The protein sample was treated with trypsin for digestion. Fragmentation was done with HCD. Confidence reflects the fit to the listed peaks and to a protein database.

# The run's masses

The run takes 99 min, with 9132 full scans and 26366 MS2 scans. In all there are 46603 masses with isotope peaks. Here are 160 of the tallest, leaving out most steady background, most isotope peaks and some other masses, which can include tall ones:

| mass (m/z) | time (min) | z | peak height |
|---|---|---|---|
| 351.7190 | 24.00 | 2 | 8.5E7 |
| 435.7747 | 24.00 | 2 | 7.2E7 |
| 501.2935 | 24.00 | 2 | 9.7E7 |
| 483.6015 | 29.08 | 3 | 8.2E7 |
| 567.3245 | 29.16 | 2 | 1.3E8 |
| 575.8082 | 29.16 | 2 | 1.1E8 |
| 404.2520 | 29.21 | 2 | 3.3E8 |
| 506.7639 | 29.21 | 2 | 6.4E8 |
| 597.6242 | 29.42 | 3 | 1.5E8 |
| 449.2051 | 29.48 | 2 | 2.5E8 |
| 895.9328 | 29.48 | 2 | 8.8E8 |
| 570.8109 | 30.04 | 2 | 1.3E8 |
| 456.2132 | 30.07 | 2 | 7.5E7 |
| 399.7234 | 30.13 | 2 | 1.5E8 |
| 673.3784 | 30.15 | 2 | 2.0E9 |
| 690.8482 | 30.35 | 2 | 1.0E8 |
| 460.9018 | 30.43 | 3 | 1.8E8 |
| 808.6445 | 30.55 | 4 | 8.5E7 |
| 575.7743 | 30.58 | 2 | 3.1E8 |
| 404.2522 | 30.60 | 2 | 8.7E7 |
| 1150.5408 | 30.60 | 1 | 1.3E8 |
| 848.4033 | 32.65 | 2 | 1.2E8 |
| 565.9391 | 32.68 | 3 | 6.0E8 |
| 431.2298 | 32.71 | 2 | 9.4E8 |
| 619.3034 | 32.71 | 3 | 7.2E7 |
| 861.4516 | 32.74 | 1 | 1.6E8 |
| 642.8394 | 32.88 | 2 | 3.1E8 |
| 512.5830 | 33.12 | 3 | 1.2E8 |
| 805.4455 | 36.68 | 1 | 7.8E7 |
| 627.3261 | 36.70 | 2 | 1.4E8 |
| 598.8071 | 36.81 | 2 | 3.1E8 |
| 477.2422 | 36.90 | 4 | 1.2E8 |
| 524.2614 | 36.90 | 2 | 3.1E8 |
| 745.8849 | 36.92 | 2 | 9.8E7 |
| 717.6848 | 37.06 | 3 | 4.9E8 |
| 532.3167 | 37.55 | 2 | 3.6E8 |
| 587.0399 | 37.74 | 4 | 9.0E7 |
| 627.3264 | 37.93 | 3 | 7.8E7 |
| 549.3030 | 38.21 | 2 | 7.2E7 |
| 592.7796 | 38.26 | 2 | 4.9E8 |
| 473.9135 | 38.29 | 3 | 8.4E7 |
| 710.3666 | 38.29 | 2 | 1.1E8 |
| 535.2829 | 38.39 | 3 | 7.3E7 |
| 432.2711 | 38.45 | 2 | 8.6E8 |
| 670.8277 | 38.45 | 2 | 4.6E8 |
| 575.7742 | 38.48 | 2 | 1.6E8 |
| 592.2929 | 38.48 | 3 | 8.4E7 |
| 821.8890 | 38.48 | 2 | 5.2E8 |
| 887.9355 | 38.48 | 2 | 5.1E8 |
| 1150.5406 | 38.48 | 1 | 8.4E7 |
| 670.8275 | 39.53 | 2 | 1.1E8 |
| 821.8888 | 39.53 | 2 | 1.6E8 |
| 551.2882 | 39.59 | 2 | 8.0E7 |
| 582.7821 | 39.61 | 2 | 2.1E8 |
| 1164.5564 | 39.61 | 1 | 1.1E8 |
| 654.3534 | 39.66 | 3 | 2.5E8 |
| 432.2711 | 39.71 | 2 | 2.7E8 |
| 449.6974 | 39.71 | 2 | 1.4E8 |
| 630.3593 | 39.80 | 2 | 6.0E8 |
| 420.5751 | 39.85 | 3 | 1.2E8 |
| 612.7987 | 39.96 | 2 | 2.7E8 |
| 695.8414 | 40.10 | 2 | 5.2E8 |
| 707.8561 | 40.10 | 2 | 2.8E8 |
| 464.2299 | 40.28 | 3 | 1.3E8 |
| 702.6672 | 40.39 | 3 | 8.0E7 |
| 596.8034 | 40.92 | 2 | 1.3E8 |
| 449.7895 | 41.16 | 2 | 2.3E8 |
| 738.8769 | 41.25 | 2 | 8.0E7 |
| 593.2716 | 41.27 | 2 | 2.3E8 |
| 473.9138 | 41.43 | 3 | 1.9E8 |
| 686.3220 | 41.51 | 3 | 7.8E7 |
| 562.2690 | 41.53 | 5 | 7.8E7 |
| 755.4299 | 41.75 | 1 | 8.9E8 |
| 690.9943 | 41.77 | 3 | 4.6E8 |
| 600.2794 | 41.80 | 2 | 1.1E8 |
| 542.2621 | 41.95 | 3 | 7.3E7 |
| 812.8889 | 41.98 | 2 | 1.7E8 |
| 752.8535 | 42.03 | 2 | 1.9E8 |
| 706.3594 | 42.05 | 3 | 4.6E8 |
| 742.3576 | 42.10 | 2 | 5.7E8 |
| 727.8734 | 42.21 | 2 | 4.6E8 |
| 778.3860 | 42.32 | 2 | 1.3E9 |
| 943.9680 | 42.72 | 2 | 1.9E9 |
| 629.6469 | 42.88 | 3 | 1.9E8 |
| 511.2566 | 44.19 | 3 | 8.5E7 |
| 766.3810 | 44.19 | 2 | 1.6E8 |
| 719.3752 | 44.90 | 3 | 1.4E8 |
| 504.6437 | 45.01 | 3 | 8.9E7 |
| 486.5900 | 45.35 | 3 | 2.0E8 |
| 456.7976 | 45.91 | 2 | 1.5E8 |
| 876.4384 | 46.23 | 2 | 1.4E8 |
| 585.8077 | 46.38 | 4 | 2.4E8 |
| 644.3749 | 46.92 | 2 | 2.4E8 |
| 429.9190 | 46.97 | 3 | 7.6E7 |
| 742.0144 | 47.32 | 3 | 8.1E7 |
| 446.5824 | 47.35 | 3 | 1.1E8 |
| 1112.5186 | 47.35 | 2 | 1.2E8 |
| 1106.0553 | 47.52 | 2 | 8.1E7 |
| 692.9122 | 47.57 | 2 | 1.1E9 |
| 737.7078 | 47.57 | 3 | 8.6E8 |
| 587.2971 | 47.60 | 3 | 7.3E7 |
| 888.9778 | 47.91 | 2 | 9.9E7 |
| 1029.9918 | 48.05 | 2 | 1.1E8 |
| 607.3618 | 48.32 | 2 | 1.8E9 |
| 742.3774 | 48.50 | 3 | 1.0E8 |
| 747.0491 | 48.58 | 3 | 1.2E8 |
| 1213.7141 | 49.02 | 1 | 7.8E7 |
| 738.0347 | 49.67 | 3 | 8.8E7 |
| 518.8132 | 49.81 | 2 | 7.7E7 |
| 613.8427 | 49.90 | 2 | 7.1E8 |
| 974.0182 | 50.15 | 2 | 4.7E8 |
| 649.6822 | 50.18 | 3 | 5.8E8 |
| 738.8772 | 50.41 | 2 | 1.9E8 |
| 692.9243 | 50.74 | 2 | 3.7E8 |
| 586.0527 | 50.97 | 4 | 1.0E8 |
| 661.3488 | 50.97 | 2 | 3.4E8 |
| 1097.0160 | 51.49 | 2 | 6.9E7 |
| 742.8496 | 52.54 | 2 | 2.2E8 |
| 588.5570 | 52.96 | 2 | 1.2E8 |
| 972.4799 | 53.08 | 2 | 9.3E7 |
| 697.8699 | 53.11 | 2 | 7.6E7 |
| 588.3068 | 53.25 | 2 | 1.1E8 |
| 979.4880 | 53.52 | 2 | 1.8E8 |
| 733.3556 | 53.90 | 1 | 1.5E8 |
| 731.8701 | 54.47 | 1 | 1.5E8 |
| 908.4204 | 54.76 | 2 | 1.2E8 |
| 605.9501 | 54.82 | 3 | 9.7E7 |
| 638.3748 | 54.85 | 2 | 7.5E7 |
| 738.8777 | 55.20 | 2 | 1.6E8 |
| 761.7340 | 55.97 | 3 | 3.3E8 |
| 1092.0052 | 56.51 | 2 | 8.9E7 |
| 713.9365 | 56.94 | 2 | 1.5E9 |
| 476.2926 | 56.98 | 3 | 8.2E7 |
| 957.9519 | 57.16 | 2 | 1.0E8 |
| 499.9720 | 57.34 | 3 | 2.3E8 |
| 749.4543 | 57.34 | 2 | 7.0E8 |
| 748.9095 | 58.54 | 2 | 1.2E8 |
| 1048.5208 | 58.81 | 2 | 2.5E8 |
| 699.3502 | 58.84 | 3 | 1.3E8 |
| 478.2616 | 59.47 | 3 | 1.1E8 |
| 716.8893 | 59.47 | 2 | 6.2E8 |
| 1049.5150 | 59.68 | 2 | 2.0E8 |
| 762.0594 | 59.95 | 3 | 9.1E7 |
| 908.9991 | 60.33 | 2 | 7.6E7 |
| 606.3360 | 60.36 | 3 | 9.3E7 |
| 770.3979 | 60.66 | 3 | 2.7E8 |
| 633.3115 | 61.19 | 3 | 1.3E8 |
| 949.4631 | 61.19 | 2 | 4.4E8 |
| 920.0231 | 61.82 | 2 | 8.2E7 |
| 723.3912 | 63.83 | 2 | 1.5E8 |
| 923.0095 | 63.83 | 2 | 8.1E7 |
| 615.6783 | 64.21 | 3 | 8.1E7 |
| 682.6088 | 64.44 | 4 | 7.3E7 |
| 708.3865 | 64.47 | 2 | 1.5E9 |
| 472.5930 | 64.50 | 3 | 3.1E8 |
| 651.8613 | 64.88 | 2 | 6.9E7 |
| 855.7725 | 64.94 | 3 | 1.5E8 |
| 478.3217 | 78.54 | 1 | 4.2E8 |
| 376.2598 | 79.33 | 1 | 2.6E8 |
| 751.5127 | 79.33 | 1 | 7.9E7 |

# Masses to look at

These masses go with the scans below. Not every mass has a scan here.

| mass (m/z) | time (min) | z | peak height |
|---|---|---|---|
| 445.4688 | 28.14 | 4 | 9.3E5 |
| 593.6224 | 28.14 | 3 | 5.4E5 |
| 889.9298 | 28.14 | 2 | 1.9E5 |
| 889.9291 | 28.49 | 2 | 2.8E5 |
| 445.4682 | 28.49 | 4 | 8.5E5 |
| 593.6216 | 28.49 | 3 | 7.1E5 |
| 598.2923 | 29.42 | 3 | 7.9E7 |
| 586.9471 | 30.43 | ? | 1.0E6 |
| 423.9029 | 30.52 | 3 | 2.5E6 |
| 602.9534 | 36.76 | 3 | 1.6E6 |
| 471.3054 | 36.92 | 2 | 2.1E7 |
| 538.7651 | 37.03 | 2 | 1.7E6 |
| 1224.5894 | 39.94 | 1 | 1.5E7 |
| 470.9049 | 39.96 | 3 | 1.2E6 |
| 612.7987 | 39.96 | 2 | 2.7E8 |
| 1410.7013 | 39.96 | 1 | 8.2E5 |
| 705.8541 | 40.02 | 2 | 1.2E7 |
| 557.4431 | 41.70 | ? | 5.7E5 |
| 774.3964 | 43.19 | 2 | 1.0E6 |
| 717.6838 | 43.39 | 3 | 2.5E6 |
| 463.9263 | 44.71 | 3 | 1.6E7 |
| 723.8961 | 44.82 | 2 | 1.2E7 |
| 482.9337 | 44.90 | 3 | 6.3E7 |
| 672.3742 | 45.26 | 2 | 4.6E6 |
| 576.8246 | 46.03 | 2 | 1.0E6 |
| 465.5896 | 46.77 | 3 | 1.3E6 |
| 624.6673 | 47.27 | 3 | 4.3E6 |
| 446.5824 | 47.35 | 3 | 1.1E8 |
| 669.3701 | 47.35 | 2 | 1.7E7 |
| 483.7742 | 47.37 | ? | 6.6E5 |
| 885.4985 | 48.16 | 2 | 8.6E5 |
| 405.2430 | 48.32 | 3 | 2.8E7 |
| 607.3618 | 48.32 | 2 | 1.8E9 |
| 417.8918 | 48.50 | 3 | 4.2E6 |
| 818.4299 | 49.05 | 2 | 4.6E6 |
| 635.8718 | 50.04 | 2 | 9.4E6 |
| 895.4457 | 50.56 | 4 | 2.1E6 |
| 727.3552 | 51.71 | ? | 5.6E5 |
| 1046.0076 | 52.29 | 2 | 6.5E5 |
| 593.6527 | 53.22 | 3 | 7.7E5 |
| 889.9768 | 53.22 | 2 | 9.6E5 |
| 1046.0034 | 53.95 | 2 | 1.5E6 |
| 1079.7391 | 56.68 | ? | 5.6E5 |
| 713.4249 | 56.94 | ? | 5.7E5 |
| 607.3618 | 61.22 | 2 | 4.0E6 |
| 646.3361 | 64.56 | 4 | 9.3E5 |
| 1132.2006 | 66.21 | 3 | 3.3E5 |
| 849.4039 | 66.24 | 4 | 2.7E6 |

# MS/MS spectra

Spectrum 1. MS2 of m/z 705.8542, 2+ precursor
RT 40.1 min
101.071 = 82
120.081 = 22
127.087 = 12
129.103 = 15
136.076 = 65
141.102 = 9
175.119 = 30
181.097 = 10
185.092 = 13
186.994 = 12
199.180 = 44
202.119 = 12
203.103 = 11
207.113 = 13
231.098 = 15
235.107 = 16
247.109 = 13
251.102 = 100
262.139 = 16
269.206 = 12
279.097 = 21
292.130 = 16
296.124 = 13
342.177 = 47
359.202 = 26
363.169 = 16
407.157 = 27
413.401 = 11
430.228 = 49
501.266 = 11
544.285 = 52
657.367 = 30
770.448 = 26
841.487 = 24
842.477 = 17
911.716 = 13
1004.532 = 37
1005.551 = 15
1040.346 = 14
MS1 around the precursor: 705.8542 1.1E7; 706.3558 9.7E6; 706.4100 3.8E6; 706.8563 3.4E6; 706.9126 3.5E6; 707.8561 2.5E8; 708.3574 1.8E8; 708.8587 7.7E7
Proposed peptides:
1) DYQYALIGQPSR [99%]
Ions assigned:
  101.071 immonium Q
  136.076 immonium Y
  175.119 y1+
  185.092 int. PS
  207.113 int. YA-CO
  235.107 int. YA
  251.102 a2+
  279.097 b2+
  292.130 int. YQ
  342.177 y3-NH3+
  359.202 y3+
  363.169 int. QYA
  407.157 b3+
  544.285 y5+
  657.367 y6+
  770.448 y7+
  841.487 y8+

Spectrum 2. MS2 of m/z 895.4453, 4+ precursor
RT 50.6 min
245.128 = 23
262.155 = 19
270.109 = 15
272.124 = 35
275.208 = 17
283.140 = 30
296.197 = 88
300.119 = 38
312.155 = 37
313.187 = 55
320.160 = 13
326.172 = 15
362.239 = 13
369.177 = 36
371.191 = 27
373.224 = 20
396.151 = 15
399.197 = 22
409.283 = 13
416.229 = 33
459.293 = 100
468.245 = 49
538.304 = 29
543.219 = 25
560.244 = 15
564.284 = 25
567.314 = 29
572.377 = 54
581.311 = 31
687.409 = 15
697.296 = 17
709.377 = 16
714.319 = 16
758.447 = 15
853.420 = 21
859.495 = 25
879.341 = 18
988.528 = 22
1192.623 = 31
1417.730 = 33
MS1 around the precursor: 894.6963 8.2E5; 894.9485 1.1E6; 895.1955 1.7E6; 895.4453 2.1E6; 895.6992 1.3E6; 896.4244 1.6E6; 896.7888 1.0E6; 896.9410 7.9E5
Proposed peptides:
1) VGDPVVISPDVTNEQAKDM(ox)FPQGFETADLPSKK at M+3 [65%]
2) VGDPVVISPDVTN(deam)EQAKDM(ox)FPQGFETADLPSKK at M+2 [15%]
Either deamidation, or the instrument picked a heavier isotope.
Ions assigned under the best match:
  245.128 int. FP
  270.109 int. GDP
  272.124 b3+
  275.208 y2+
  283.140 int. PQG
  296.197 int. PVV
  300.119 int. SPD
  312.155 int. DPV
  313.187 int. PSK
  326.172 int. DLP
  362.239 y3+
  369.177 b4+
  409.283 int. PVVI
  459.293 y4+
  468.245 b5+
  567.314 b6+
  572.377 y5+
  687.409 y6+
  709.377 y13++
  758.447 y7+
  859.495 y8+
  988.528 y9+
  1192.623 y11+
  1417.730 y13+

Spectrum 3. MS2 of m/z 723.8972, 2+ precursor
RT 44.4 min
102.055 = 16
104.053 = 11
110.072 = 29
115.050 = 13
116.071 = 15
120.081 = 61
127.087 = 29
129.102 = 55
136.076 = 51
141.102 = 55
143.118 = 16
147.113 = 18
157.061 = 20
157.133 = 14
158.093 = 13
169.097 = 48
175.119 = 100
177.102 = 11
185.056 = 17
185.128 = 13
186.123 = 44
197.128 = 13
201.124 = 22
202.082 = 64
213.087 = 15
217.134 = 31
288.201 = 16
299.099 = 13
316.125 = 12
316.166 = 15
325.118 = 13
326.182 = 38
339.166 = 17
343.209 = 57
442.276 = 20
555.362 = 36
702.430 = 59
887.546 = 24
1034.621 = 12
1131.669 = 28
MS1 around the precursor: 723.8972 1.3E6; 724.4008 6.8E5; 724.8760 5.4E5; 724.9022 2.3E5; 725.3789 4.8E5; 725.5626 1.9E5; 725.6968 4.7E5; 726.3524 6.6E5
Proposed peptides:
1) SNNPFK(cam)FLVPAR [90%]
Ions assigned:
  120.081 immonium F
  141.102 int. PA-CO
  158.093 y1-NH3+
  169.097 int. PA
  175.119 y1+
  185.056 b2-NH3+
  197.128 int. VP
  202.082 b2+
  299.099 b3-NH3+
  316.125 b3+
  326.182 y3-NH3+
  343.209 y3+
  442.276 y4+
  555.362 y5+
  702.430 y6+
  887.546 y7+
  1034.621 y8+
  1131.669 y9+

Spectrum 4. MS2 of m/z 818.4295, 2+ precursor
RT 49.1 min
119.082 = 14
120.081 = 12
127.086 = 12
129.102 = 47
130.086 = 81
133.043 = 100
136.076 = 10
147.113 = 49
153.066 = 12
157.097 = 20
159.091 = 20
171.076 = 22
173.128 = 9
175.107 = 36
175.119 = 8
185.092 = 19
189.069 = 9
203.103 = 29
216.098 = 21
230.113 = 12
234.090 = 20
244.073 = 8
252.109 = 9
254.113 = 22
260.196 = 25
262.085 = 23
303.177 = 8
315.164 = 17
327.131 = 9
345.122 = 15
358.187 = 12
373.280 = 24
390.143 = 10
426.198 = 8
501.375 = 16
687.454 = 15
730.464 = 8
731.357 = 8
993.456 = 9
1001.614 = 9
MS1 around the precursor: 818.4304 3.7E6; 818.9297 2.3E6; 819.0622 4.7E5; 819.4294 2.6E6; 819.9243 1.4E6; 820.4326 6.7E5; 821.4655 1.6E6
Proposed peptides: unidentified

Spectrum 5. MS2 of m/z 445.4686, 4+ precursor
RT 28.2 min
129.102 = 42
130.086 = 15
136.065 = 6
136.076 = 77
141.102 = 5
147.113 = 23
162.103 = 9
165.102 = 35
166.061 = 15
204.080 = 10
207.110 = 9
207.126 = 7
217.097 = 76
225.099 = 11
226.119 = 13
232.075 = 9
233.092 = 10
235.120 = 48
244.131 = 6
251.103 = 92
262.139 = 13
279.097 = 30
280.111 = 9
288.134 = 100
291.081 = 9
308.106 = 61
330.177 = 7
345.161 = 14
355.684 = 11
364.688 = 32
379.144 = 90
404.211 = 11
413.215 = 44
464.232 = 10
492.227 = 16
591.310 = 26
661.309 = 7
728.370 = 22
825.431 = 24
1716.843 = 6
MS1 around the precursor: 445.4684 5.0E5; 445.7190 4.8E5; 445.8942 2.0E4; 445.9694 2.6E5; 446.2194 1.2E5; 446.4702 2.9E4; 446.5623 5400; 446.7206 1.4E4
Proposed peptides:
1) FC(cam)ALIDYAPHSNKDK [99%]
Ions assigned:
  129.102 y1-H2O+
  130.086 y1-NH3+
  136.076 immonium Y
  147.113 y1+
  204.080 int. C(cam)A-CO
  207.126 int. PH-CO
  225.099 int. HS
  232.075 int. C(cam)A
  235.120 int. PH
  244.131 y2-H2O+
  251.103 int. DY-CO
  262.139 y2+
  279.097 int. DY
  280.111 a2+
  308.106 b2+
  330.177 int. SNK
  345.161 int. C(cam)AL
  355.684 y6-H2O++
  364.688 y6++
  379.144 b3+
  404.211 y7-H2O++
  413.215 y7++
  464.232 a4+
  492.227 b4+
  591.310 y5+
  728.370 y6+
  825.431 y7+

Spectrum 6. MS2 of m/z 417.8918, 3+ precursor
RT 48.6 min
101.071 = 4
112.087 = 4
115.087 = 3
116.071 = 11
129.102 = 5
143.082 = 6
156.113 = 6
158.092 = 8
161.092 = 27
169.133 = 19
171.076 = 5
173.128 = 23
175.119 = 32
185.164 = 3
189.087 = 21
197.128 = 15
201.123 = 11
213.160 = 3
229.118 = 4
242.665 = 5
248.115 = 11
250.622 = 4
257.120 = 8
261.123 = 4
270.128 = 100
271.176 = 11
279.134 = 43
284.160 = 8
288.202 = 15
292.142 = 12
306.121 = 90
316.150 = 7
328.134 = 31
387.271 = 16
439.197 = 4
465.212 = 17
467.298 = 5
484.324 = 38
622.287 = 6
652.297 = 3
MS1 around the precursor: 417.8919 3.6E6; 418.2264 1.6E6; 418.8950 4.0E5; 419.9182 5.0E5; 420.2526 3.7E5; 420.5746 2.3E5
Proposed peptides:
1) TVTSLDLPVLR plus a calcium ion in place of two protons (+37.947 Da), site not determined [90%]
Ions assigned:
  112.087 immonium R-NH3
  158.092 y1-NH3+
  173.128 a2+
  175.119 y1+
  201.123 b2+
  242.665 y4++
  271.176 y2-NH3+
  284.160 b3-H2O+
  288.202 y2+
  387.271 y3+
  467.298 y4-NH3+
  484.324 y4+

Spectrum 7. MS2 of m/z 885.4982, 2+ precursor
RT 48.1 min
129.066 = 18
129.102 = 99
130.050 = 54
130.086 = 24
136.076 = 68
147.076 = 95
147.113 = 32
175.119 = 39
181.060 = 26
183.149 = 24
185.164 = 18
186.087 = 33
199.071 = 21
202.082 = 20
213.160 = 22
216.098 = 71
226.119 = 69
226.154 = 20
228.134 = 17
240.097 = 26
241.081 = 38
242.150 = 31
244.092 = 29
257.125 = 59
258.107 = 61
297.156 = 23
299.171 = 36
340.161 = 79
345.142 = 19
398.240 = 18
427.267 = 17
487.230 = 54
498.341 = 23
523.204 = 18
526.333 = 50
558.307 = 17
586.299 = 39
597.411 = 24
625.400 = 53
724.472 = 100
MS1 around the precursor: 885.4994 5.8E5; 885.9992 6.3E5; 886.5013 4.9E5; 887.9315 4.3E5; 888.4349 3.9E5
Proposed peptides:
1) KGQLVVVPQNFVVSQQ [90%]
Ions assigned:
  129.066 y1-H2O+
  130.050 y1-NH3+
  147.076 y1+
  257.125 y2-H2O+
  258.107 y2-NH3+
  297.156 b3-NH3+
  299.171 int. GQL
  340.161 int. PQN
  345.142 y3-NH3+
  398.240 int. GQLV
  427.267 b4+
  487.230 int. PQNF
  498.341 a5+
  526.333 b5+
  586.299 int. PQNFV
  597.411 a6+
  625.400 b6+
  724.472 b7+

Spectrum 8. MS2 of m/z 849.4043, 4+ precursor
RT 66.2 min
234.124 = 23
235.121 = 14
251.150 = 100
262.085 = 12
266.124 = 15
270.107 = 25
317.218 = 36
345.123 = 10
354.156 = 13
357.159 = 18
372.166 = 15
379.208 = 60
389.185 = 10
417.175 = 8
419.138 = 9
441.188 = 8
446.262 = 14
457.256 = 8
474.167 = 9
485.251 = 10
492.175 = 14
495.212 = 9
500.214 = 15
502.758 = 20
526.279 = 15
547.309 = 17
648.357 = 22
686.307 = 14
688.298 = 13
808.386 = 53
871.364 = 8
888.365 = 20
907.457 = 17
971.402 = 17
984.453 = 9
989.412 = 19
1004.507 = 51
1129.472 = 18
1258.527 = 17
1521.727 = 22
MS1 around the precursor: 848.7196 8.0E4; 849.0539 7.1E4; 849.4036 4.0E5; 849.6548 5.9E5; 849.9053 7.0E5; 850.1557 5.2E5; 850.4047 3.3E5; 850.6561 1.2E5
Proposed peptides:
1) LHQFC(cam)SDTWTILFSHPGDFTPVC(cam)TTELGK [99%]
Ions assigned:
  235.121 int. HP
  251.150 b2+
  262.085 int. C(cam)T
  266.124 int. HQ
  270.107 int. PGD
  317.218 y3+
  354.156 int. FSH-H2O
  357.159 int. PVC(cam)
  372.166 int. FSH
  379.208 b3+
  389.185 int. TWT
  417.175 int. PGDF
  446.262 y4+
  485.251 int. LFSH
  492.175 int. C(cam)TTE
  495.212 b8++
  502.758 y9++
  526.279 b4+
  547.309 y5+
  648.357 y6+
  686.307 b5+
  688.298 int. PVC(cam)TTE
  808.386 y7+
  888.365 b7+
  907.457 y8+
  971.402 b8-H2O+
  989.412 b8+
  1004.507 y9+
  1258.527 b10-H2O+
  1521.727 y14+

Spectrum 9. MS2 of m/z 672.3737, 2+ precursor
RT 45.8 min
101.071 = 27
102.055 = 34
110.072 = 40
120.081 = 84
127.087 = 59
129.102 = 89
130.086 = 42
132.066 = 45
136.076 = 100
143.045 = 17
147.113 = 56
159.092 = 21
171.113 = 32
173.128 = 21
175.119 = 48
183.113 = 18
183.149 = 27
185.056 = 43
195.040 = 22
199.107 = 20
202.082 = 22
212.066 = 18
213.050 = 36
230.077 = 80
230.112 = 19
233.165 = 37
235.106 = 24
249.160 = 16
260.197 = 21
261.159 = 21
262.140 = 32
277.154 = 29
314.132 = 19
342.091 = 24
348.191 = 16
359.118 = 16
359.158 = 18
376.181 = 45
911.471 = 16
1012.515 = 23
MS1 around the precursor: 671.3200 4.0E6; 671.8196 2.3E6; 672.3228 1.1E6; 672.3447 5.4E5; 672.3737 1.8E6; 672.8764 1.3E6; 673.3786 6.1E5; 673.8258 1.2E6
Proposed peptides:
1) LPTDDSLLTQIK [60%]
Ions assigned:
  101.071 immonium Q
  129.102 y1-H2O+
  130.086 y1-NH3+
  147.113 y1+
  183.149 a2+
  260.197 y2+

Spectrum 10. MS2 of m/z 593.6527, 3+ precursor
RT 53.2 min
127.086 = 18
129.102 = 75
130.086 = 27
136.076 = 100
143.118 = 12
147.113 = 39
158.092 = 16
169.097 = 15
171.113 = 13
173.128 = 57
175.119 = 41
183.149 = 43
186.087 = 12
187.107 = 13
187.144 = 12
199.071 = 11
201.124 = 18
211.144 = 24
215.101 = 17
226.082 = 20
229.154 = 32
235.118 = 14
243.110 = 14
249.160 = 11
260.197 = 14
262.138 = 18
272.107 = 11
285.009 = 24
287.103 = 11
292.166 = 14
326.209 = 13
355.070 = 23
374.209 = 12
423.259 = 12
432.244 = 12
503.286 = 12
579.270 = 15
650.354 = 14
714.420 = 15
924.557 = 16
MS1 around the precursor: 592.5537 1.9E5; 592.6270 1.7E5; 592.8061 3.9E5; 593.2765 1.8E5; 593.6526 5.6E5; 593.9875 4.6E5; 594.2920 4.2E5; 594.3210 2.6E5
Proposed peptides:
1) VDVNGNNAAPLYKYLK [90%]
Ions assigned:
  129.102 y1-H2O+
  130.086 y1-NH3+
  136.076 immonium Y
  147.113 y1+
  187.107 a2+
  215.101 b2+
  260.197 y2+
  374.209 int. PLY
  423.259 y3+
  714.420 y5+
  924.557 y7+

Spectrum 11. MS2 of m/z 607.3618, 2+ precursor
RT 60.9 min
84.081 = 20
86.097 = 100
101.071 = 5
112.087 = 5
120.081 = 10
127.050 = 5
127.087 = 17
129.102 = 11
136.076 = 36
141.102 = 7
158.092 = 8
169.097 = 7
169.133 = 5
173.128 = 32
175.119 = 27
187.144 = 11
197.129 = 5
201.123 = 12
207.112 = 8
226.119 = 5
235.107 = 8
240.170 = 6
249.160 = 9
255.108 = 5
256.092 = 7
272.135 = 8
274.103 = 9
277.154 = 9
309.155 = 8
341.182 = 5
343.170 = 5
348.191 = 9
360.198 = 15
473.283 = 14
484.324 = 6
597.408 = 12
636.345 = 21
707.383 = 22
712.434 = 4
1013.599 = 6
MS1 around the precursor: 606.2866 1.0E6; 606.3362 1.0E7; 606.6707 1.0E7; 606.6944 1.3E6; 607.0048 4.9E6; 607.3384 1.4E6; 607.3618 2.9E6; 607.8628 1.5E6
Compared with scan 6, the neutral mass is about 37.94 Da lighter. Recurring here: that scan's b2+, y1+ and y4+.
Proposed peptides:
1) TVTSLDLPVLR [99%]
Ions assigned:
  86.097 immonium L/I
  112.087 immonium R-NH3
  158.092 y1-NH3+
  173.128 a2+
  175.119 y1+
  201.123 b2+
  484.324 y4+
  597.408 y5+
  712.434 y6+
  1013.599 y9+

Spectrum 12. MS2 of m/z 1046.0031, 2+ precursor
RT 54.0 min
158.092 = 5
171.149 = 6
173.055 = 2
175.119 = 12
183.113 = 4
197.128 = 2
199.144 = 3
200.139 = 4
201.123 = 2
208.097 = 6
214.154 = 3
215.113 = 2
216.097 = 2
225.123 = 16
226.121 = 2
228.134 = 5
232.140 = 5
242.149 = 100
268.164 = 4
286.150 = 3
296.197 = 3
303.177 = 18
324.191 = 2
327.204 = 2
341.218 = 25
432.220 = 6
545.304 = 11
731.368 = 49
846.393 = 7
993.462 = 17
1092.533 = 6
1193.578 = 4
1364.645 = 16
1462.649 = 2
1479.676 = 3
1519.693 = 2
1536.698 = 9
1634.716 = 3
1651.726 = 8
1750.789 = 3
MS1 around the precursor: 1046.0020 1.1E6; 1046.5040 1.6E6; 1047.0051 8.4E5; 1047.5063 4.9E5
Proposed peptides:
1) RGEELEEVRFDGDVVEGR [80%]
Ions assigned:
  158.092 y1-NH3+
  175.119 y1+
  215.113 y2-NH3+
  232.140 y2+
  731.368 y7+
  846.393 y8+
  993.462 y9+

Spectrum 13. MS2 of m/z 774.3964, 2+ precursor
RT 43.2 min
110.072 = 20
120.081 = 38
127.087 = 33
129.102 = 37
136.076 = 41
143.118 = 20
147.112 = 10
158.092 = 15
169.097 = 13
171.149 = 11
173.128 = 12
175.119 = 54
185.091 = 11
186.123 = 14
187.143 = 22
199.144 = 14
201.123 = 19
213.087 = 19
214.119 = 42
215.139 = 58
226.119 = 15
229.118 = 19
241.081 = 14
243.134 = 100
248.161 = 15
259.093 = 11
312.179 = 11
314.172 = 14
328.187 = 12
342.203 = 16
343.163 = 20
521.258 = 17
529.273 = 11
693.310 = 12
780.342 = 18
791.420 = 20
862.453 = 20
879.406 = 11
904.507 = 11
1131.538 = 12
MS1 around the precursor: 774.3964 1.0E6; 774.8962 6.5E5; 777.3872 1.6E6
Proposed peptides:
1) IEVVDLVSGDSGETK [99%]
Ions assigned:
  129.102 y1-H2O+
  147.112 y1+
  215.139 a2+
  243.134 b2+
  248.161 y2+
  314.172 int. VVD
  328.187 int. EVV
  342.203 b3+
  521.258 y5+
  693.310 y7+
  780.342 y8+
  879.406 y9+

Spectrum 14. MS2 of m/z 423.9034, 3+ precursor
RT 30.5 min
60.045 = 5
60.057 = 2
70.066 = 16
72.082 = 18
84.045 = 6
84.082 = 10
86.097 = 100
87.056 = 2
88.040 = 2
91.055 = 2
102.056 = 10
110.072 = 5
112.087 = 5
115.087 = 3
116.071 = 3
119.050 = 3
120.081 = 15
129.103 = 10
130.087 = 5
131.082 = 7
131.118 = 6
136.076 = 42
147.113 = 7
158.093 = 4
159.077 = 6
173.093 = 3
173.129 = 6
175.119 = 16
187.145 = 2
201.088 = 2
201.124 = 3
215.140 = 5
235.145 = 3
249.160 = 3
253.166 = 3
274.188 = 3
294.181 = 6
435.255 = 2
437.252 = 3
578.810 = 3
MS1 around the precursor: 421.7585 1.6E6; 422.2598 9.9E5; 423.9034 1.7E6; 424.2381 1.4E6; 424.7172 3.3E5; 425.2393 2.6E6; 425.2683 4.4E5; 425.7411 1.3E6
Proposed peptides:
1) LSAEYVRLYR [30%]
2) YLRLSAEYVR [30%]
The fragments do not clearly separate these candidates.
Ions assigned under the best match:
  60.045 immonium S
  72.082 immonium V
  84.045 immonium E-H2O
  86.097 immonium L/I
  102.056 immonium E
  112.087 immonium R-NH3
  131.082 int. SA-CO
  136.076 immonium Y
  158.093 y1-NH3+
  159.077 int. SA
  173.093 int. AE-CO
  173.129 a2+
  175.119 y1+
  201.088 int. AE
  201.124 b2+
  435.255 y6++
  578.810 y9++

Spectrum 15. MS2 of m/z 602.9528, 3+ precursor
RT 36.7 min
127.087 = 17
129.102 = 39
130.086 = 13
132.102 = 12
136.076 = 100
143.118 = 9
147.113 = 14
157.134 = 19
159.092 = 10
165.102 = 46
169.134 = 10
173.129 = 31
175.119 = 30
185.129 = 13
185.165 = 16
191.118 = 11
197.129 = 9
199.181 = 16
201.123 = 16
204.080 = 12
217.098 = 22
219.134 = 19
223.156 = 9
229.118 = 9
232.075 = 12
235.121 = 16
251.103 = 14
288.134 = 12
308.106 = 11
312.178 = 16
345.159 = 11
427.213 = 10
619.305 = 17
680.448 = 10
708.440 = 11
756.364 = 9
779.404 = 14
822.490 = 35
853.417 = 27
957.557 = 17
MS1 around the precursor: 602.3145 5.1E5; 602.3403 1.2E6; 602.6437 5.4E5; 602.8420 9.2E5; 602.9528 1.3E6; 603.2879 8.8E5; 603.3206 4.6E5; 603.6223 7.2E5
Proposed peptides:
1) FC(cam)ALIDYAPHSNK(fo)DK [30%]
2) FC(cam)ALIDYAPHS(fo)NKDK [5%]
The fragments leave the site open.
Ions assigned under the best match:
  129.102 y1-H2O+
  130.086 y1-NH3+
  136.076 immonium Y
  147.113 y1+
  308.106 b2+
  345.159 int. C(cam)AL
  427.213 y7++
  619.305 y5+
  756.364 y6+
  853.417 y7+

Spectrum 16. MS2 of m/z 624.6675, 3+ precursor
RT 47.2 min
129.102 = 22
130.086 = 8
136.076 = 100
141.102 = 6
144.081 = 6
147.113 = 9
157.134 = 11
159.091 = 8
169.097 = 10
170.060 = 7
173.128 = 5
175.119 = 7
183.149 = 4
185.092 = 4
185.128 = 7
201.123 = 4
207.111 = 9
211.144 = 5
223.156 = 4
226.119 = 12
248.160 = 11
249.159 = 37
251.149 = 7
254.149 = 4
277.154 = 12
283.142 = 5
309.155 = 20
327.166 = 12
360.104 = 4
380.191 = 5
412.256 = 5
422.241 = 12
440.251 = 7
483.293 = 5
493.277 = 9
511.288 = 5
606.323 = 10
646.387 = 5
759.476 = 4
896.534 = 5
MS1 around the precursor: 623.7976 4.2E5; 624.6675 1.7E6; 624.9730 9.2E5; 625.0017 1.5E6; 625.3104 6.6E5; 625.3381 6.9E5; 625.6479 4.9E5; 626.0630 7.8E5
Proposed peptides: unknown

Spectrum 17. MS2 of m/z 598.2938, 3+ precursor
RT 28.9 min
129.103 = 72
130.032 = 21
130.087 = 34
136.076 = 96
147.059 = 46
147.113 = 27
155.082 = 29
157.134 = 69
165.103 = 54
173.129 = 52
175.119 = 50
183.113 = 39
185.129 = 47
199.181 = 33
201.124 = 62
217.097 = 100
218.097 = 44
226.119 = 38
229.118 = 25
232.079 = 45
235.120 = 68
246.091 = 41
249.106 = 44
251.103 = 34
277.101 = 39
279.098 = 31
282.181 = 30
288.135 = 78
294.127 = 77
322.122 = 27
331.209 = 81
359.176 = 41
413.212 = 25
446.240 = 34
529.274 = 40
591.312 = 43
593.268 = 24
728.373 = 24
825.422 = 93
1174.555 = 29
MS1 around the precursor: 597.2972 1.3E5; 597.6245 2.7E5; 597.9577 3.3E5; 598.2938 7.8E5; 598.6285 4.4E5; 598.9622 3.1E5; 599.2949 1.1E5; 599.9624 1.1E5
Proposed peptides:
1) FC(pam)ALIDYAPHSNKDK [40%]
Ions assigned:
  129.103 y1-H2O+
  130.087 y1-NH3+
  136.076 immonium Y
  147.113 y1+
  294.127 a2+
  322.122 b2+
  359.176 int. C(pam)AL
  413.212 y7++
  591.312 y5+
  728.373 y6+
  825.422 y7+
  1174.555 y10+

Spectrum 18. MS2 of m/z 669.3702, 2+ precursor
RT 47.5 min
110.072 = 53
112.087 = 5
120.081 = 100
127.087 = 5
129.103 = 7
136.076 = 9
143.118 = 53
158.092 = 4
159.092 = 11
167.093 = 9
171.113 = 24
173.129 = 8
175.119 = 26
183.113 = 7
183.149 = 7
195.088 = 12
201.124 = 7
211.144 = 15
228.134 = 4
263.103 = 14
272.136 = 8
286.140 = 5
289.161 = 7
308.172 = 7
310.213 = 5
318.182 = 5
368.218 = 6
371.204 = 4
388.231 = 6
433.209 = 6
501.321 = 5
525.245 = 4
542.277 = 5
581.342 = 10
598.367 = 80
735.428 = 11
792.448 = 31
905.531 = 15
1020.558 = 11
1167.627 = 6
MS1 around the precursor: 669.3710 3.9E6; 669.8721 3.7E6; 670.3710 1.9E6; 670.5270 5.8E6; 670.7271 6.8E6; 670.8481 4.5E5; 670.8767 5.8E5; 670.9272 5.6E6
Proposed peptides:
1) GLFDLGHPLVNR [99%]
Ions assigned:
  110.072 immonium H
  112.087 immonium R-NH3
  120.081 immonium F
  143.118 a2+
  158.092 y1-NH3+
  167.093 int. GH-CO
  171.113 b2+
  175.119 y1+
  183.149 int. PL-CO
  195.088 int. GH
  211.144 int. PL
  263.103 int. FD
  272.136 y2-NH3+
  286.140 int. DLG
  289.161 y2+
  308.172 int. LGH
  310.213 int. PLV
  318.182 b3+
  368.218 y6++
  371.204 y3-NH3+
  388.231 y3+
  433.209 b4+
  581.342 y5-NH3+
  598.367 y5+
  735.428 y6+
  792.448 y7+
  905.531 y8+
  1020.558 y9+
  1167.627 y10+

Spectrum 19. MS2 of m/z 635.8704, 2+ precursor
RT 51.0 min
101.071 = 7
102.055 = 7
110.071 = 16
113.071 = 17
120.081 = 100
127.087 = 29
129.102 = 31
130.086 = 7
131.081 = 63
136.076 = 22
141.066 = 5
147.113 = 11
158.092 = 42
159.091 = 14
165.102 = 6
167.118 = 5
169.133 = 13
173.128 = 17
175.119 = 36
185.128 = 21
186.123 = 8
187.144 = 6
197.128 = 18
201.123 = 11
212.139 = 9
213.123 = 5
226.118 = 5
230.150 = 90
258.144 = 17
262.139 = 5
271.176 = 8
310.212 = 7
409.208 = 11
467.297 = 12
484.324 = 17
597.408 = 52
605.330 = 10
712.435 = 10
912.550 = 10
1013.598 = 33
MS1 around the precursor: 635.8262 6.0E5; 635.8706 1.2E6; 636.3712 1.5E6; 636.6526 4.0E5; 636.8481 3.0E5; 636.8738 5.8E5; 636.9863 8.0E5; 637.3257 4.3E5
Against scan 11, the neutral mass is about 57.02 Da heavier. Recurring here: scan 11's y1+, y4+, y5+, y6+ and y9+. Shifted by that mass: that scan's b2+ to 258.144.
Proposed peptides:
1) (cam)-TVTSLDLPVLR [70%]
Ions assigned:
  131.081 a1+
  158.092 y1-NH3+
  169.133 int. PV-CO
  173.128 int. VT-CO
  175.119 y1+
  197.128 int. PV
  201.123 int. VT
  230.150 a2+
  258.144 b2+
  271.176 y2-NH3+
  310.212 int. LPV
  467.297 y4-NH3+
  484.324 y4+
  597.408 y5+
  712.435 y6+
  912.550 y8+
  1013.598 y9+

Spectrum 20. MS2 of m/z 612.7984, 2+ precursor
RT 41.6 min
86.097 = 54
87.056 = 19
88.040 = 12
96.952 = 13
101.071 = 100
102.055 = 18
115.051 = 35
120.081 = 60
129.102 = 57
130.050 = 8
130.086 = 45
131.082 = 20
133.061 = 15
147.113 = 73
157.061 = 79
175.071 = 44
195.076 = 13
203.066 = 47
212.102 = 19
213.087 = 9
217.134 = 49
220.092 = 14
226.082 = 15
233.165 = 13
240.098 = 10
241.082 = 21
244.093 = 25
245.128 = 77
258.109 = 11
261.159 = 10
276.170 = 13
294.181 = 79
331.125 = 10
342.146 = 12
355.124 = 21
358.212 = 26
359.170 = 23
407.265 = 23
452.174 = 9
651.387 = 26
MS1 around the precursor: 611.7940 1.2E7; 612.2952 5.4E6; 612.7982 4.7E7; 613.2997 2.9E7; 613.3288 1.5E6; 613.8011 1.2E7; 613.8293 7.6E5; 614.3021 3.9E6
Proposed peptides:
1) SDQENPFIFK [99%]
Ions assigned:
  86.097 immonium L/I
  87.056 immonium N
  88.040 immonium D
  101.071 immonium Q
  102.055 immonium E
  120.081 immonium F
  129.102 y1-H2O+
  130.086 y1-NH3+
  147.113 y1+
  175.071 a2+
  203.066 b2+
  276.170 y2-H2O+
  294.181 y2+
  331.125 b3+
  358.212 int. PFI
  359.170 int. NPF
  407.265 y3+
  651.387 y5+

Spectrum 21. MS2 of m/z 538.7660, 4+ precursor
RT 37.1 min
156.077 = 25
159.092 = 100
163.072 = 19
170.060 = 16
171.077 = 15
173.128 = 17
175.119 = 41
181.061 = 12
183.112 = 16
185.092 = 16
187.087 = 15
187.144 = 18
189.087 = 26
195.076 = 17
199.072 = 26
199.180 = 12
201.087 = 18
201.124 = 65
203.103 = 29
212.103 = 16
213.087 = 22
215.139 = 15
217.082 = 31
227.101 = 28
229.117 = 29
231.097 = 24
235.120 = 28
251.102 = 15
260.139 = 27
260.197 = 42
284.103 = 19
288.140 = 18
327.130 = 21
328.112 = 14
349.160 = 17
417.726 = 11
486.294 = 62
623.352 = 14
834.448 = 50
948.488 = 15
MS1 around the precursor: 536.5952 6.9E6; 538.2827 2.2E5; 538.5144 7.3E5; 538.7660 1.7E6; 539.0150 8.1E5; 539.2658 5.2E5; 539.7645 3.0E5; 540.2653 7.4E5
Proposed peptides:
1) VESEAGLTETWNPNHPELK at M+1 [90%]
Ions assigned:
  159.092 immonium W
  201.124 a2+
  229.117 b2+
  260.197 y2+
  349.160 int. PNH
  417.726 y7++
  486.294 y4+
  623.352 y5+
  834.448 y7+
  948.488 y8+

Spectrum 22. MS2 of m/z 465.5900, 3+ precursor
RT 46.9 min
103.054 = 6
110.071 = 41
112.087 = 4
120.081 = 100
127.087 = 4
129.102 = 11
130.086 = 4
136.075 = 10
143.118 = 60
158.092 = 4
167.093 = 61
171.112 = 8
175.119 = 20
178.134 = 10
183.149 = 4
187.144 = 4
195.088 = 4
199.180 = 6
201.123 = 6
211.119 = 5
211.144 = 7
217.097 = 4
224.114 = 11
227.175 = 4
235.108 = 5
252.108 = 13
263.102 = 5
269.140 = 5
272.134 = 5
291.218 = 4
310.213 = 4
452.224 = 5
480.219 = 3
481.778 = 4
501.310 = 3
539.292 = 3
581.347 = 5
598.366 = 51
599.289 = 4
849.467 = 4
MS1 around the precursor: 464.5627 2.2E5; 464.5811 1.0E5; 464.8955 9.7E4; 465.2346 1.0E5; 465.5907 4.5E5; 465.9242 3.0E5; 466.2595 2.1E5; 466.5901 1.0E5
Relative to scan 18, the neutral mass is about 57.02 Da heavier. Shared peaks include that scan's b2+, y1+ and y5+. Shifted by that mass: scan 18's y7+ to 849.467.
Proposed peptides:
1) GLFDLGH(cam)PLVNR [75%]
Ions assigned:
  110.071 immonium H
  112.087 immonium R-NH3
  120.081 immonium F
  143.118 a2+
  158.092 y1-NH3+
  171.112 b2+
  175.119 y1+
  183.149 int. PL-CO
  211.144 int. PL
  224.114 int. GH(cam)-CO
  235.108 int. FD-CO
  252.108 int. GH(cam)
  263.102 int. FD
  272.134 y2-NH3+
  310.213 int. PLV
  480.219 int. DLGH(cam)
  481.778 y8++
  501.310 y4+
  539.292 y9++
  598.366 y5+
  849.467 y7+

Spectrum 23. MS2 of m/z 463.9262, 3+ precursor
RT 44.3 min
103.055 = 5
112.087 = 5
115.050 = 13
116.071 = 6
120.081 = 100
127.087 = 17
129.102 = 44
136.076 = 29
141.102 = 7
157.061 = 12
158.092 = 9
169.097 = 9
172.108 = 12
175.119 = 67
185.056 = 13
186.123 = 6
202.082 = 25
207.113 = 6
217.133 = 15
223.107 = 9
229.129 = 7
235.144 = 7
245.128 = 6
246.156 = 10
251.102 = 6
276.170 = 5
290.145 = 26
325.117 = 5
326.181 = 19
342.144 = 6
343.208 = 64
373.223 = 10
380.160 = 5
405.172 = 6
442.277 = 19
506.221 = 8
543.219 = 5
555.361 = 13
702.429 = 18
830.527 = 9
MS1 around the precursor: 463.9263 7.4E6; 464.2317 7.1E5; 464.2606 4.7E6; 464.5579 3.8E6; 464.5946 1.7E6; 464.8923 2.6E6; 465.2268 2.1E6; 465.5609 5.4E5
Relative to scan 3, the neutral mass is about 57.02 Da lighter. Recurring here: scan 3's b2+, y1+, y3+, y4+, y5+ and y6+. Shifted by that mass: scan 3's y7+ to 830.527.
Proposed peptides:
1) SNNPFKFLVPAR [99%]
Ions assigned:
  112.087 immonium R-NH3
  120.081 immonium F
  141.102 int. PA-CO
  158.092 y1-NH3+
  169.097 int. PA
  172.108 y3++
  175.119 y1+
  185.056 b2-NH3+
  202.082 b2+
  217.133 int. PF-CO
  229.129 y2-NH3+
  245.128 int. PF
  246.156 y2+
  276.170 int. FK
  326.181 y3-NH3+
  343.208 y3+
  373.223 int. PFK
  442.277 y4+
  543.219 b5-NH3+
  555.361 y5+
  702.429 y6+
  830.527 y7+

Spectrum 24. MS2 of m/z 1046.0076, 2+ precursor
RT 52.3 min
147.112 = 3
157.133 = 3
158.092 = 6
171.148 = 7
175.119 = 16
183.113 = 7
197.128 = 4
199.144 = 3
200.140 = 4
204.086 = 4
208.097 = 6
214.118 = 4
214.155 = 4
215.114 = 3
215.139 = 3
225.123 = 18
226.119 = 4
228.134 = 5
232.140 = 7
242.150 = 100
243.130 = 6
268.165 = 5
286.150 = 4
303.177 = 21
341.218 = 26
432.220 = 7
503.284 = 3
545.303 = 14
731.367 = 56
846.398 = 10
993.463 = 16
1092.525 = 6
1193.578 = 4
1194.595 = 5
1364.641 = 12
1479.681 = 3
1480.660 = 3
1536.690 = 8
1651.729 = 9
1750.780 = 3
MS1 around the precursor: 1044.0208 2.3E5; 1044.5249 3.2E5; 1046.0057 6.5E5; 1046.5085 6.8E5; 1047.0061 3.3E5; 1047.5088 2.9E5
Proposed peptides:
1) RGEELEEVRFDGDVVEGR [90%]
Ions assigned:
  158.092 y1-NH3+
  175.119 y1+
  215.114 y2-NH3+
  232.140 y2+
  731.367 y7+
  846.398 y8+
  993.463 y9+

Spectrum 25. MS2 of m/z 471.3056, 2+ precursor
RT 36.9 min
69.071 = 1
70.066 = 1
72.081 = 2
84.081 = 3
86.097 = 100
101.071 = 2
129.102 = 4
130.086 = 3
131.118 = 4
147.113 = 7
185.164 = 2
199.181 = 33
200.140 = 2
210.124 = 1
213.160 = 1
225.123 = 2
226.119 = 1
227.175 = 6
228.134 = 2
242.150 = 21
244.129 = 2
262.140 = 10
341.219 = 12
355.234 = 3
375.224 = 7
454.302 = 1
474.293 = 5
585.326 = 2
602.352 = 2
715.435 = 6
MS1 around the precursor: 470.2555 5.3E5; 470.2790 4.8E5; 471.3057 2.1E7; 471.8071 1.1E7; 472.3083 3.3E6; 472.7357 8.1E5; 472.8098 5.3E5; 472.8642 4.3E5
Proposed peptides:
1) LILQVIDK [99%]
Ions assigned:
  72.081 immonium V
  84.081 immonium K-NH3
  86.097 immonium L/I
  101.071 immonium Q
  129.102 y1-H2O+
  130.086 y1-NH3+
  147.113 y1+
  185.164 int. VI-CO
  199.181 a2+
  200.140 int. QV-CO
  213.160 int. VI
  227.175 b2+
  228.134 int. QV
  242.150 int. LQ
  244.129 y2-H2O+
  262.140 y2+
  341.219 int. LQV
  355.234 int. ILQ
  375.224 y3+
  454.302 int. ILQV
  474.293 y4+
  585.326 y5-NH3+
  602.352 y5+
  715.435 y6+

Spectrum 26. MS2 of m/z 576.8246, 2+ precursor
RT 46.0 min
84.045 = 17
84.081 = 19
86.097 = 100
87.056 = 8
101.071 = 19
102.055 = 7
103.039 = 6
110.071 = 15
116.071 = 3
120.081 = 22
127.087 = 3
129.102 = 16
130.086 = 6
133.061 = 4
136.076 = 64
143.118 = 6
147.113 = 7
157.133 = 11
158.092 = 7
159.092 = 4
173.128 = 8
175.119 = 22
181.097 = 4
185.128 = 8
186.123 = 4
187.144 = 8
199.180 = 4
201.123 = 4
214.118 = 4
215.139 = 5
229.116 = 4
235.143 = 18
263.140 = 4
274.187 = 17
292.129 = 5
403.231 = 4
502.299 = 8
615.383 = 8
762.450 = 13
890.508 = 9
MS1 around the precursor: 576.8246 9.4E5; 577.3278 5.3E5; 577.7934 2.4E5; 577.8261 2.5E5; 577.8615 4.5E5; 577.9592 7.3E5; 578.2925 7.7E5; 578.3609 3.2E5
Proposed peptides:
1) VYQFIVEVR [99%]
Ions assigned:
  84.045 immonium E-H2O
  86.097 immonium L/I
  101.071 immonium Q
  102.055 immonium E
  120.081 immonium F
  136.076 immonium Y
  158.092 y1-NH3+
  175.119 y1+
  201.123 int. VE-CO
  229.116 int. VE
  235.143 a2+
  263.140 b2+
  274.187 y2+
  292.129 int. YQ
  403.231 y3+
  502.299 y4+
  615.383 y5+
  762.450 y6+
  890.508 y7+

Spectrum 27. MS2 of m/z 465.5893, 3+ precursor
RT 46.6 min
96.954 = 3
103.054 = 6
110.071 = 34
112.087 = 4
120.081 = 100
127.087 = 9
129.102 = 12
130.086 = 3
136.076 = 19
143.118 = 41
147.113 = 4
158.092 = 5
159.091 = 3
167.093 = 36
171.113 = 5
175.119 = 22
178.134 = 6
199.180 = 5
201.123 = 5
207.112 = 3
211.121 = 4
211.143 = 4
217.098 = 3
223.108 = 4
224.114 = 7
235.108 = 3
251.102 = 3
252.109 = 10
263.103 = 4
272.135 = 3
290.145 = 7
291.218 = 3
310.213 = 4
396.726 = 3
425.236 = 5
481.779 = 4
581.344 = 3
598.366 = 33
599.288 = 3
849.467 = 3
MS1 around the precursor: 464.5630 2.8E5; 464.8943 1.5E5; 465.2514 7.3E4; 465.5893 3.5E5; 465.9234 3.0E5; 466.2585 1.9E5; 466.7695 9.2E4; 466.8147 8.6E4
Against scan 18, this peptide measures about 57.02 Da heavier. Shared peaks include scan 18's b2+, y1+ and y5+. Moved by the same mass, divided by the ion's charge: scan 18's y6++ to 396.726, y7+ to 849.467.
Proposed peptides:
1) GLFDLGH(cam)PLVNR [90%]
Ions assigned:
  110.071 immonium H
  112.087 immonium R-NH3
  120.081 immonium F
  143.118 a2+
  158.092 y1-NH3+
  171.113 b2+
  175.119 y1+
  211.143 int. PL
  224.114 int. GH(cam)-CO
  235.108 int. FD-CO
  252.109 int. GH(cam)
  263.103 int. FD
  272.135 y2-NH3+
  310.213 int. PLV
  396.726 y6++
  425.236 y7++
  481.779 y8++
  581.344 y5-NH3+
  598.366 y5+
  849.467 y7+

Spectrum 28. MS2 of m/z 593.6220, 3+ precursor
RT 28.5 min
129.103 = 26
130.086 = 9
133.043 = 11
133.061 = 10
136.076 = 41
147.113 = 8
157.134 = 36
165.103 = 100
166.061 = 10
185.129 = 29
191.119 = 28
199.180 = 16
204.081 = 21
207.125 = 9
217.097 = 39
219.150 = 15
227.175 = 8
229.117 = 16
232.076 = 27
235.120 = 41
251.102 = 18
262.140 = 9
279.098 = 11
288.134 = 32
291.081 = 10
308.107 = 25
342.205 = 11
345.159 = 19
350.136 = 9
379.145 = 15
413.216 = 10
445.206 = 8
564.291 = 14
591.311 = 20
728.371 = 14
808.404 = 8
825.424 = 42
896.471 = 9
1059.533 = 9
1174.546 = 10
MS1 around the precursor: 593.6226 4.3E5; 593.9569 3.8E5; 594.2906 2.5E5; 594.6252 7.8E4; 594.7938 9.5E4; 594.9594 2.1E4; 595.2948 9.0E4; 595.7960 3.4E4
The same neutral mass as scan 5, in a different charge state and at about the same time. Shared peaks include scan 5's b2+, b3+, y1+, y2+, y5+, y6+, y7+ and y7++.
Proposed peptides:
1) FC(cam)ALIDYAPHSNKDK [99%]
Ions assigned:
  129.103 y1-H2O+
  130.086 y1-NH3+
  133.043 immonium C(cam)
  136.076 immonium Y
  147.113 y1+
  262.140 y2+
  308.107 b2+
  342.205 int. LID
  345.159 int. C(cam)AL
  350.136 int. DYA
  379.145 b3+
  413.216 y7++
  445.206 int. SNKD
  564.291 int. PHSNK
  591.311 y5+
  728.371 y6+
  808.404 y7-NH3+
  825.424 y7+
  1059.533 y9+
  1174.546 y10+

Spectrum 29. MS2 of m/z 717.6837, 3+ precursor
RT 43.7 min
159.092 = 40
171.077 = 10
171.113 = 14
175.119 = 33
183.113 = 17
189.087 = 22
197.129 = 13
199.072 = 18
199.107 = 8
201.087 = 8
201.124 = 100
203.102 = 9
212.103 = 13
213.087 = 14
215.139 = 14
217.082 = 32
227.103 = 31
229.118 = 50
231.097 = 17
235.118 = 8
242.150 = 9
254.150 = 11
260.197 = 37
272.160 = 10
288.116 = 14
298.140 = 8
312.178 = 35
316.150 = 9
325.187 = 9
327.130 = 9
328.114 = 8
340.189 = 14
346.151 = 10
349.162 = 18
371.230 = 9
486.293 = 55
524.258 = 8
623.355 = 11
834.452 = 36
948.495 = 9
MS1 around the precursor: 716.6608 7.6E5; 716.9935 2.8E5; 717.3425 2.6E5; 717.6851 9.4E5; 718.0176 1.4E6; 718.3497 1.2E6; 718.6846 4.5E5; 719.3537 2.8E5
Proposed peptides:
1) VESEAGLTETWNPNHPELK [90%]
Ions assigned:
  159.092 immonium W
  171.113 int. GL
  189.087 int. ES-CO
  197.129 int. LT-H2O
  199.072 int. ES-H2O
  199.107 int. PE-CO
  201.087 int. EA
  201.124 a2+
  203.102 int. TE-CO
  212.103 int. NP
  213.087 int. TE-H2O
  215.139 int. LT
  217.082 int. ES
  227.103 int. PE
  229.118 b2+
  231.097 int. TE
  235.118 int. HP
  242.150 int. AGL
  254.150 int. GLT-H2O
  260.197 y2+
  272.160 int. GLT
  298.140 b3-H2O+
  312.178 y5++
  316.150 b3+
  340.189 int. PEL
  349.162 int. PNH
  371.230 y3-H2O+
  486.293 y4+
  623.355 y5+
  834.452 y7+
  948.495 y8+

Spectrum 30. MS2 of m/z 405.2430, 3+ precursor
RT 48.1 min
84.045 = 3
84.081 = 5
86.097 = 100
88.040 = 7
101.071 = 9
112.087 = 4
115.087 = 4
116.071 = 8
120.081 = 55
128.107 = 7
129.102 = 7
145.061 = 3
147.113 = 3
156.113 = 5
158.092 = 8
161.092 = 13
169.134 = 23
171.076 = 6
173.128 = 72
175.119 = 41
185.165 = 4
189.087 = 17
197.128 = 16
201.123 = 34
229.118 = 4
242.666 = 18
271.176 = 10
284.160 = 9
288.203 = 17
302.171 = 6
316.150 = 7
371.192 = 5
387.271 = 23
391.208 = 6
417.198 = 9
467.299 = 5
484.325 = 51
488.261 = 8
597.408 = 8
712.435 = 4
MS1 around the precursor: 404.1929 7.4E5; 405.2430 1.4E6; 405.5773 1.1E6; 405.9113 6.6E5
The same neutral mass as scan 11, in a different charge state, but 13 min earlier. Recurring here: that scan's b2+, y1+, y4+, y5+ and y6+.
Proposed peptides:
1) TVTSLDLPVLR [99%]
Ions assigned:
  86.097 immonium L/I
  88.040 immonium D
  112.087 immonium R-NH3
  158.092 y1-NH3+
  161.092 int. TS-CO
  169.134 int. PV-CO
  171.076 int. TS-H2O
  173.128 a2+
  175.119 y1+
  189.087 int. TS
  197.128 int. PV
  201.123 b2+
  229.118 int. LD
  242.666 y4++
  271.176 y2-NH3+
  284.160 b3-H2O+
  288.203 y2+
  302.171 b3+
  316.150 int. SLD
  371.192 b4-H2O+
  387.271 y3+
  417.198 int. TSLD
  467.299 y4-NH3+
  484.325 y4+
  597.408 y5+
  712.435 y6+

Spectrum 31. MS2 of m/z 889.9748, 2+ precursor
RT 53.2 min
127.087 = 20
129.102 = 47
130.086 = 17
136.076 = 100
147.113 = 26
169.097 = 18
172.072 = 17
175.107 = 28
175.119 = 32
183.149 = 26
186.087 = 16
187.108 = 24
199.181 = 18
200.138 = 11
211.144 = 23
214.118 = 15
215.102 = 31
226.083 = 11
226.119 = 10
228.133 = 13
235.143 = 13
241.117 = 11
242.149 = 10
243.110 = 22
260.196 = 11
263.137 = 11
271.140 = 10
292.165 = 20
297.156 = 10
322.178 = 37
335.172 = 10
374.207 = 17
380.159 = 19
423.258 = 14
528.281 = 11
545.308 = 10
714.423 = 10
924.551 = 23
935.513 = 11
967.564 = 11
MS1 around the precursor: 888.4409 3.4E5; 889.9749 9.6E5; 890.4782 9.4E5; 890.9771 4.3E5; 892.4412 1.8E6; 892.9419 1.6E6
Same neutral mass as scan 10, at another charge and at about the same time. Recurring here: that scan's b2+, y1+, y2+, y3+ and y7+.
Proposed peptides:
1) VDVNGNNAAPLYKYLK [90%]
Ions assigned:
  129.102 y1-H2O+
  130.086 y1-NH3+
  136.076 immonium Y
  147.113 y1+
  187.108 a2+
  215.102 b2+
  260.196 y2+
  271.140 int. VNG
  374.207 int. PLY
  423.258 y3+
  924.551 y7+

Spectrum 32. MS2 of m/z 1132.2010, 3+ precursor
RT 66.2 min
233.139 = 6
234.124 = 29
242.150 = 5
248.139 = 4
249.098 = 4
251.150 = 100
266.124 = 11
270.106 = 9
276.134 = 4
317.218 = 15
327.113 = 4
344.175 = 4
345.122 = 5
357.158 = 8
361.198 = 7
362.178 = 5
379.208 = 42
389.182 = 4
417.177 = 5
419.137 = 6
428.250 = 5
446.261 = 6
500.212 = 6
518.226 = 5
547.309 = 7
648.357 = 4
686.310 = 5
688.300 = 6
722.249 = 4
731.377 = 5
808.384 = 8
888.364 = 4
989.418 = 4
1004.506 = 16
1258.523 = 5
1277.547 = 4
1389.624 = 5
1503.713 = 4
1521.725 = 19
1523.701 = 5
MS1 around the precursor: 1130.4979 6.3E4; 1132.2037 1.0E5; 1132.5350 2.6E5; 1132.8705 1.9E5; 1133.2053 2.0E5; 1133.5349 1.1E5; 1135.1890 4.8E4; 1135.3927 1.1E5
The same neutral mass as scan 8, in a different charge state and at about the same time. Recurring here: scan 8's b8+, y3+, y4+, y5+, y6+, y7+, y9+ and y14+.
Proposed peptides:
1) LHQFC(cam)SDTWTILFSHPGDFTPVC(cam)TTELGK [90%]
Ions assigned:
  233.139 b2-H2O+
  248.139 int. QF-CO
  251.150 b2+
  266.124 int. HQ
  270.106 int. PGD
  276.134 int. QF
  317.218 y3+
  357.158 int. PVC(cam)
  361.198 b3-H2O+
  362.178 b3-NH3+
  379.208 b3+
  389.182 int. TWT
  417.177 int. PGDF
  428.250 y4-H2O+
  446.261 y4+
  518.226 int. PGDFT
  547.309 y5+
  648.357 y6+
  686.310 b5+
  688.300 int. PVC(cam)TTE
  808.384 y7+
  888.364 b7+
  989.418 b8+
  1004.506 y9+
  1258.523 b10-H2O+
  1389.624 b11+
  1503.713 y14-H2O+
  1521.725 y14+

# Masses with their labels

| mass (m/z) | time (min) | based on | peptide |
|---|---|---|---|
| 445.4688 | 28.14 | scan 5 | FC(cam)ALIDYAPHSNKDK |
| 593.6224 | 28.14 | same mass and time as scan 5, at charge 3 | FC(cam)ALIDYAPHSNKDK |
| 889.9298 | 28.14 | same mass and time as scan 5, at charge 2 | FC(cam)ALIDYAPHSNKDK |
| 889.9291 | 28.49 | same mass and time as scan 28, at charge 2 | FC(cam)ALIDYAPHSNKDK |
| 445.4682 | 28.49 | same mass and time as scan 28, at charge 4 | FC(cam)ALIDYAPHSNKDK |
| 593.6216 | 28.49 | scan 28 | FC(cam)ALIDYAPHSNKDK |
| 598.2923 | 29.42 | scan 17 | FC(pam)ALIDYAPHSNKDK (only a guess) |
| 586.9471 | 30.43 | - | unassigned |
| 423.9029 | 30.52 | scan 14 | LSAEYVRLYR (only a guess) |
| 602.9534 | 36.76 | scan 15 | FC(cam)ALIDYAPHSNK(fo)DK (only a guess) |
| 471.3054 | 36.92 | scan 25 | LILQVIDK |
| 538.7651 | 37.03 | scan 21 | VESEAGLTETWNPNHPELK at M+1 |
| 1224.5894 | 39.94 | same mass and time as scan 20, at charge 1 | SDQENPFIFK |
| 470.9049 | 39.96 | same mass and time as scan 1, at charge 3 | DYQYALIGQPSR |
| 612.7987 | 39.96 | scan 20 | SDQENPFIFK |
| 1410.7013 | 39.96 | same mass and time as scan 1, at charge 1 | DYQYALIGQPSR |
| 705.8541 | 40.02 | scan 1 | DYQYALIGQPSR |
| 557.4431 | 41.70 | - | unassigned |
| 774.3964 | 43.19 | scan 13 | IEVVDLVSGDSGETK |
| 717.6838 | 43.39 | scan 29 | VESEAGLTETWNPNHPELK |
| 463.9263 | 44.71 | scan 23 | SNNPFKFLVPAR |
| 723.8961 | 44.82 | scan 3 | SNNPFK(cam)FLVPAR |
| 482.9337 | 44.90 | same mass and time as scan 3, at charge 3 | SNNPFK(cam)FLVPAR |
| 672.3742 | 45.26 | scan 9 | LPTDDSLLTQIK (uncertain) |
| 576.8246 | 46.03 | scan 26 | VYQFIVEVR |
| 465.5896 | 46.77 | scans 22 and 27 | GLFDLGH(cam)PLVNR |
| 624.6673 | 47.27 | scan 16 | unassigned |
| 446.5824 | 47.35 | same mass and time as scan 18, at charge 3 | GLFDLGHPLVNR |
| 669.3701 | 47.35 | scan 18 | GLFDLGHPLVNR |
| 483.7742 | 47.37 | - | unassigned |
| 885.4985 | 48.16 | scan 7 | KGQLVVVPQNFVVSQQ |
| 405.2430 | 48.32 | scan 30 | TVTSLDLPVLR |
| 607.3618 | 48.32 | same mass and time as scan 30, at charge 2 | TVTSLDLPVLR |
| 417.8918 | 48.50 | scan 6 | TVTSLDLPVLR with a calcium ion in place of two protons (+37.947 Da); the site is not settled |
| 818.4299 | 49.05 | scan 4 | unassigned |
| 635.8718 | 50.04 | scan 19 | (cam)-TVTSLDLPVLR (uncertain) |
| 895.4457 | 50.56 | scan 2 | VGDPVVISPDVTNEQAKDM(ox)FPQGFETADLPSKK at M+3 (uncertain) |
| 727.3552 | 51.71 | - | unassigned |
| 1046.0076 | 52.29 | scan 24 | RGEELEEVRFDGDVVEGR |
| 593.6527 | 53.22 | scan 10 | VDVNGNNAAPLYKYLK |
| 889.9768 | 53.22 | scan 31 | VDVNGNNAAPLYKYLK |
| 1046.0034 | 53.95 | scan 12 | RGEELEEVRFDGDVVEGR (uncertain) |
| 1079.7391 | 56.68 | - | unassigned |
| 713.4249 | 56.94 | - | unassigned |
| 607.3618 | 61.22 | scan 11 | TVTSLDLPVLR |
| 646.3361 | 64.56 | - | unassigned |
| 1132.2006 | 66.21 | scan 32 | LHQFC(cam)SDTWTILFSHPGDFTPVC(cam)TTELGK |
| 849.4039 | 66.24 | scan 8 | LHQFC(cam)SDTWTILFSHPGDFTPVC(cam)TTELGK |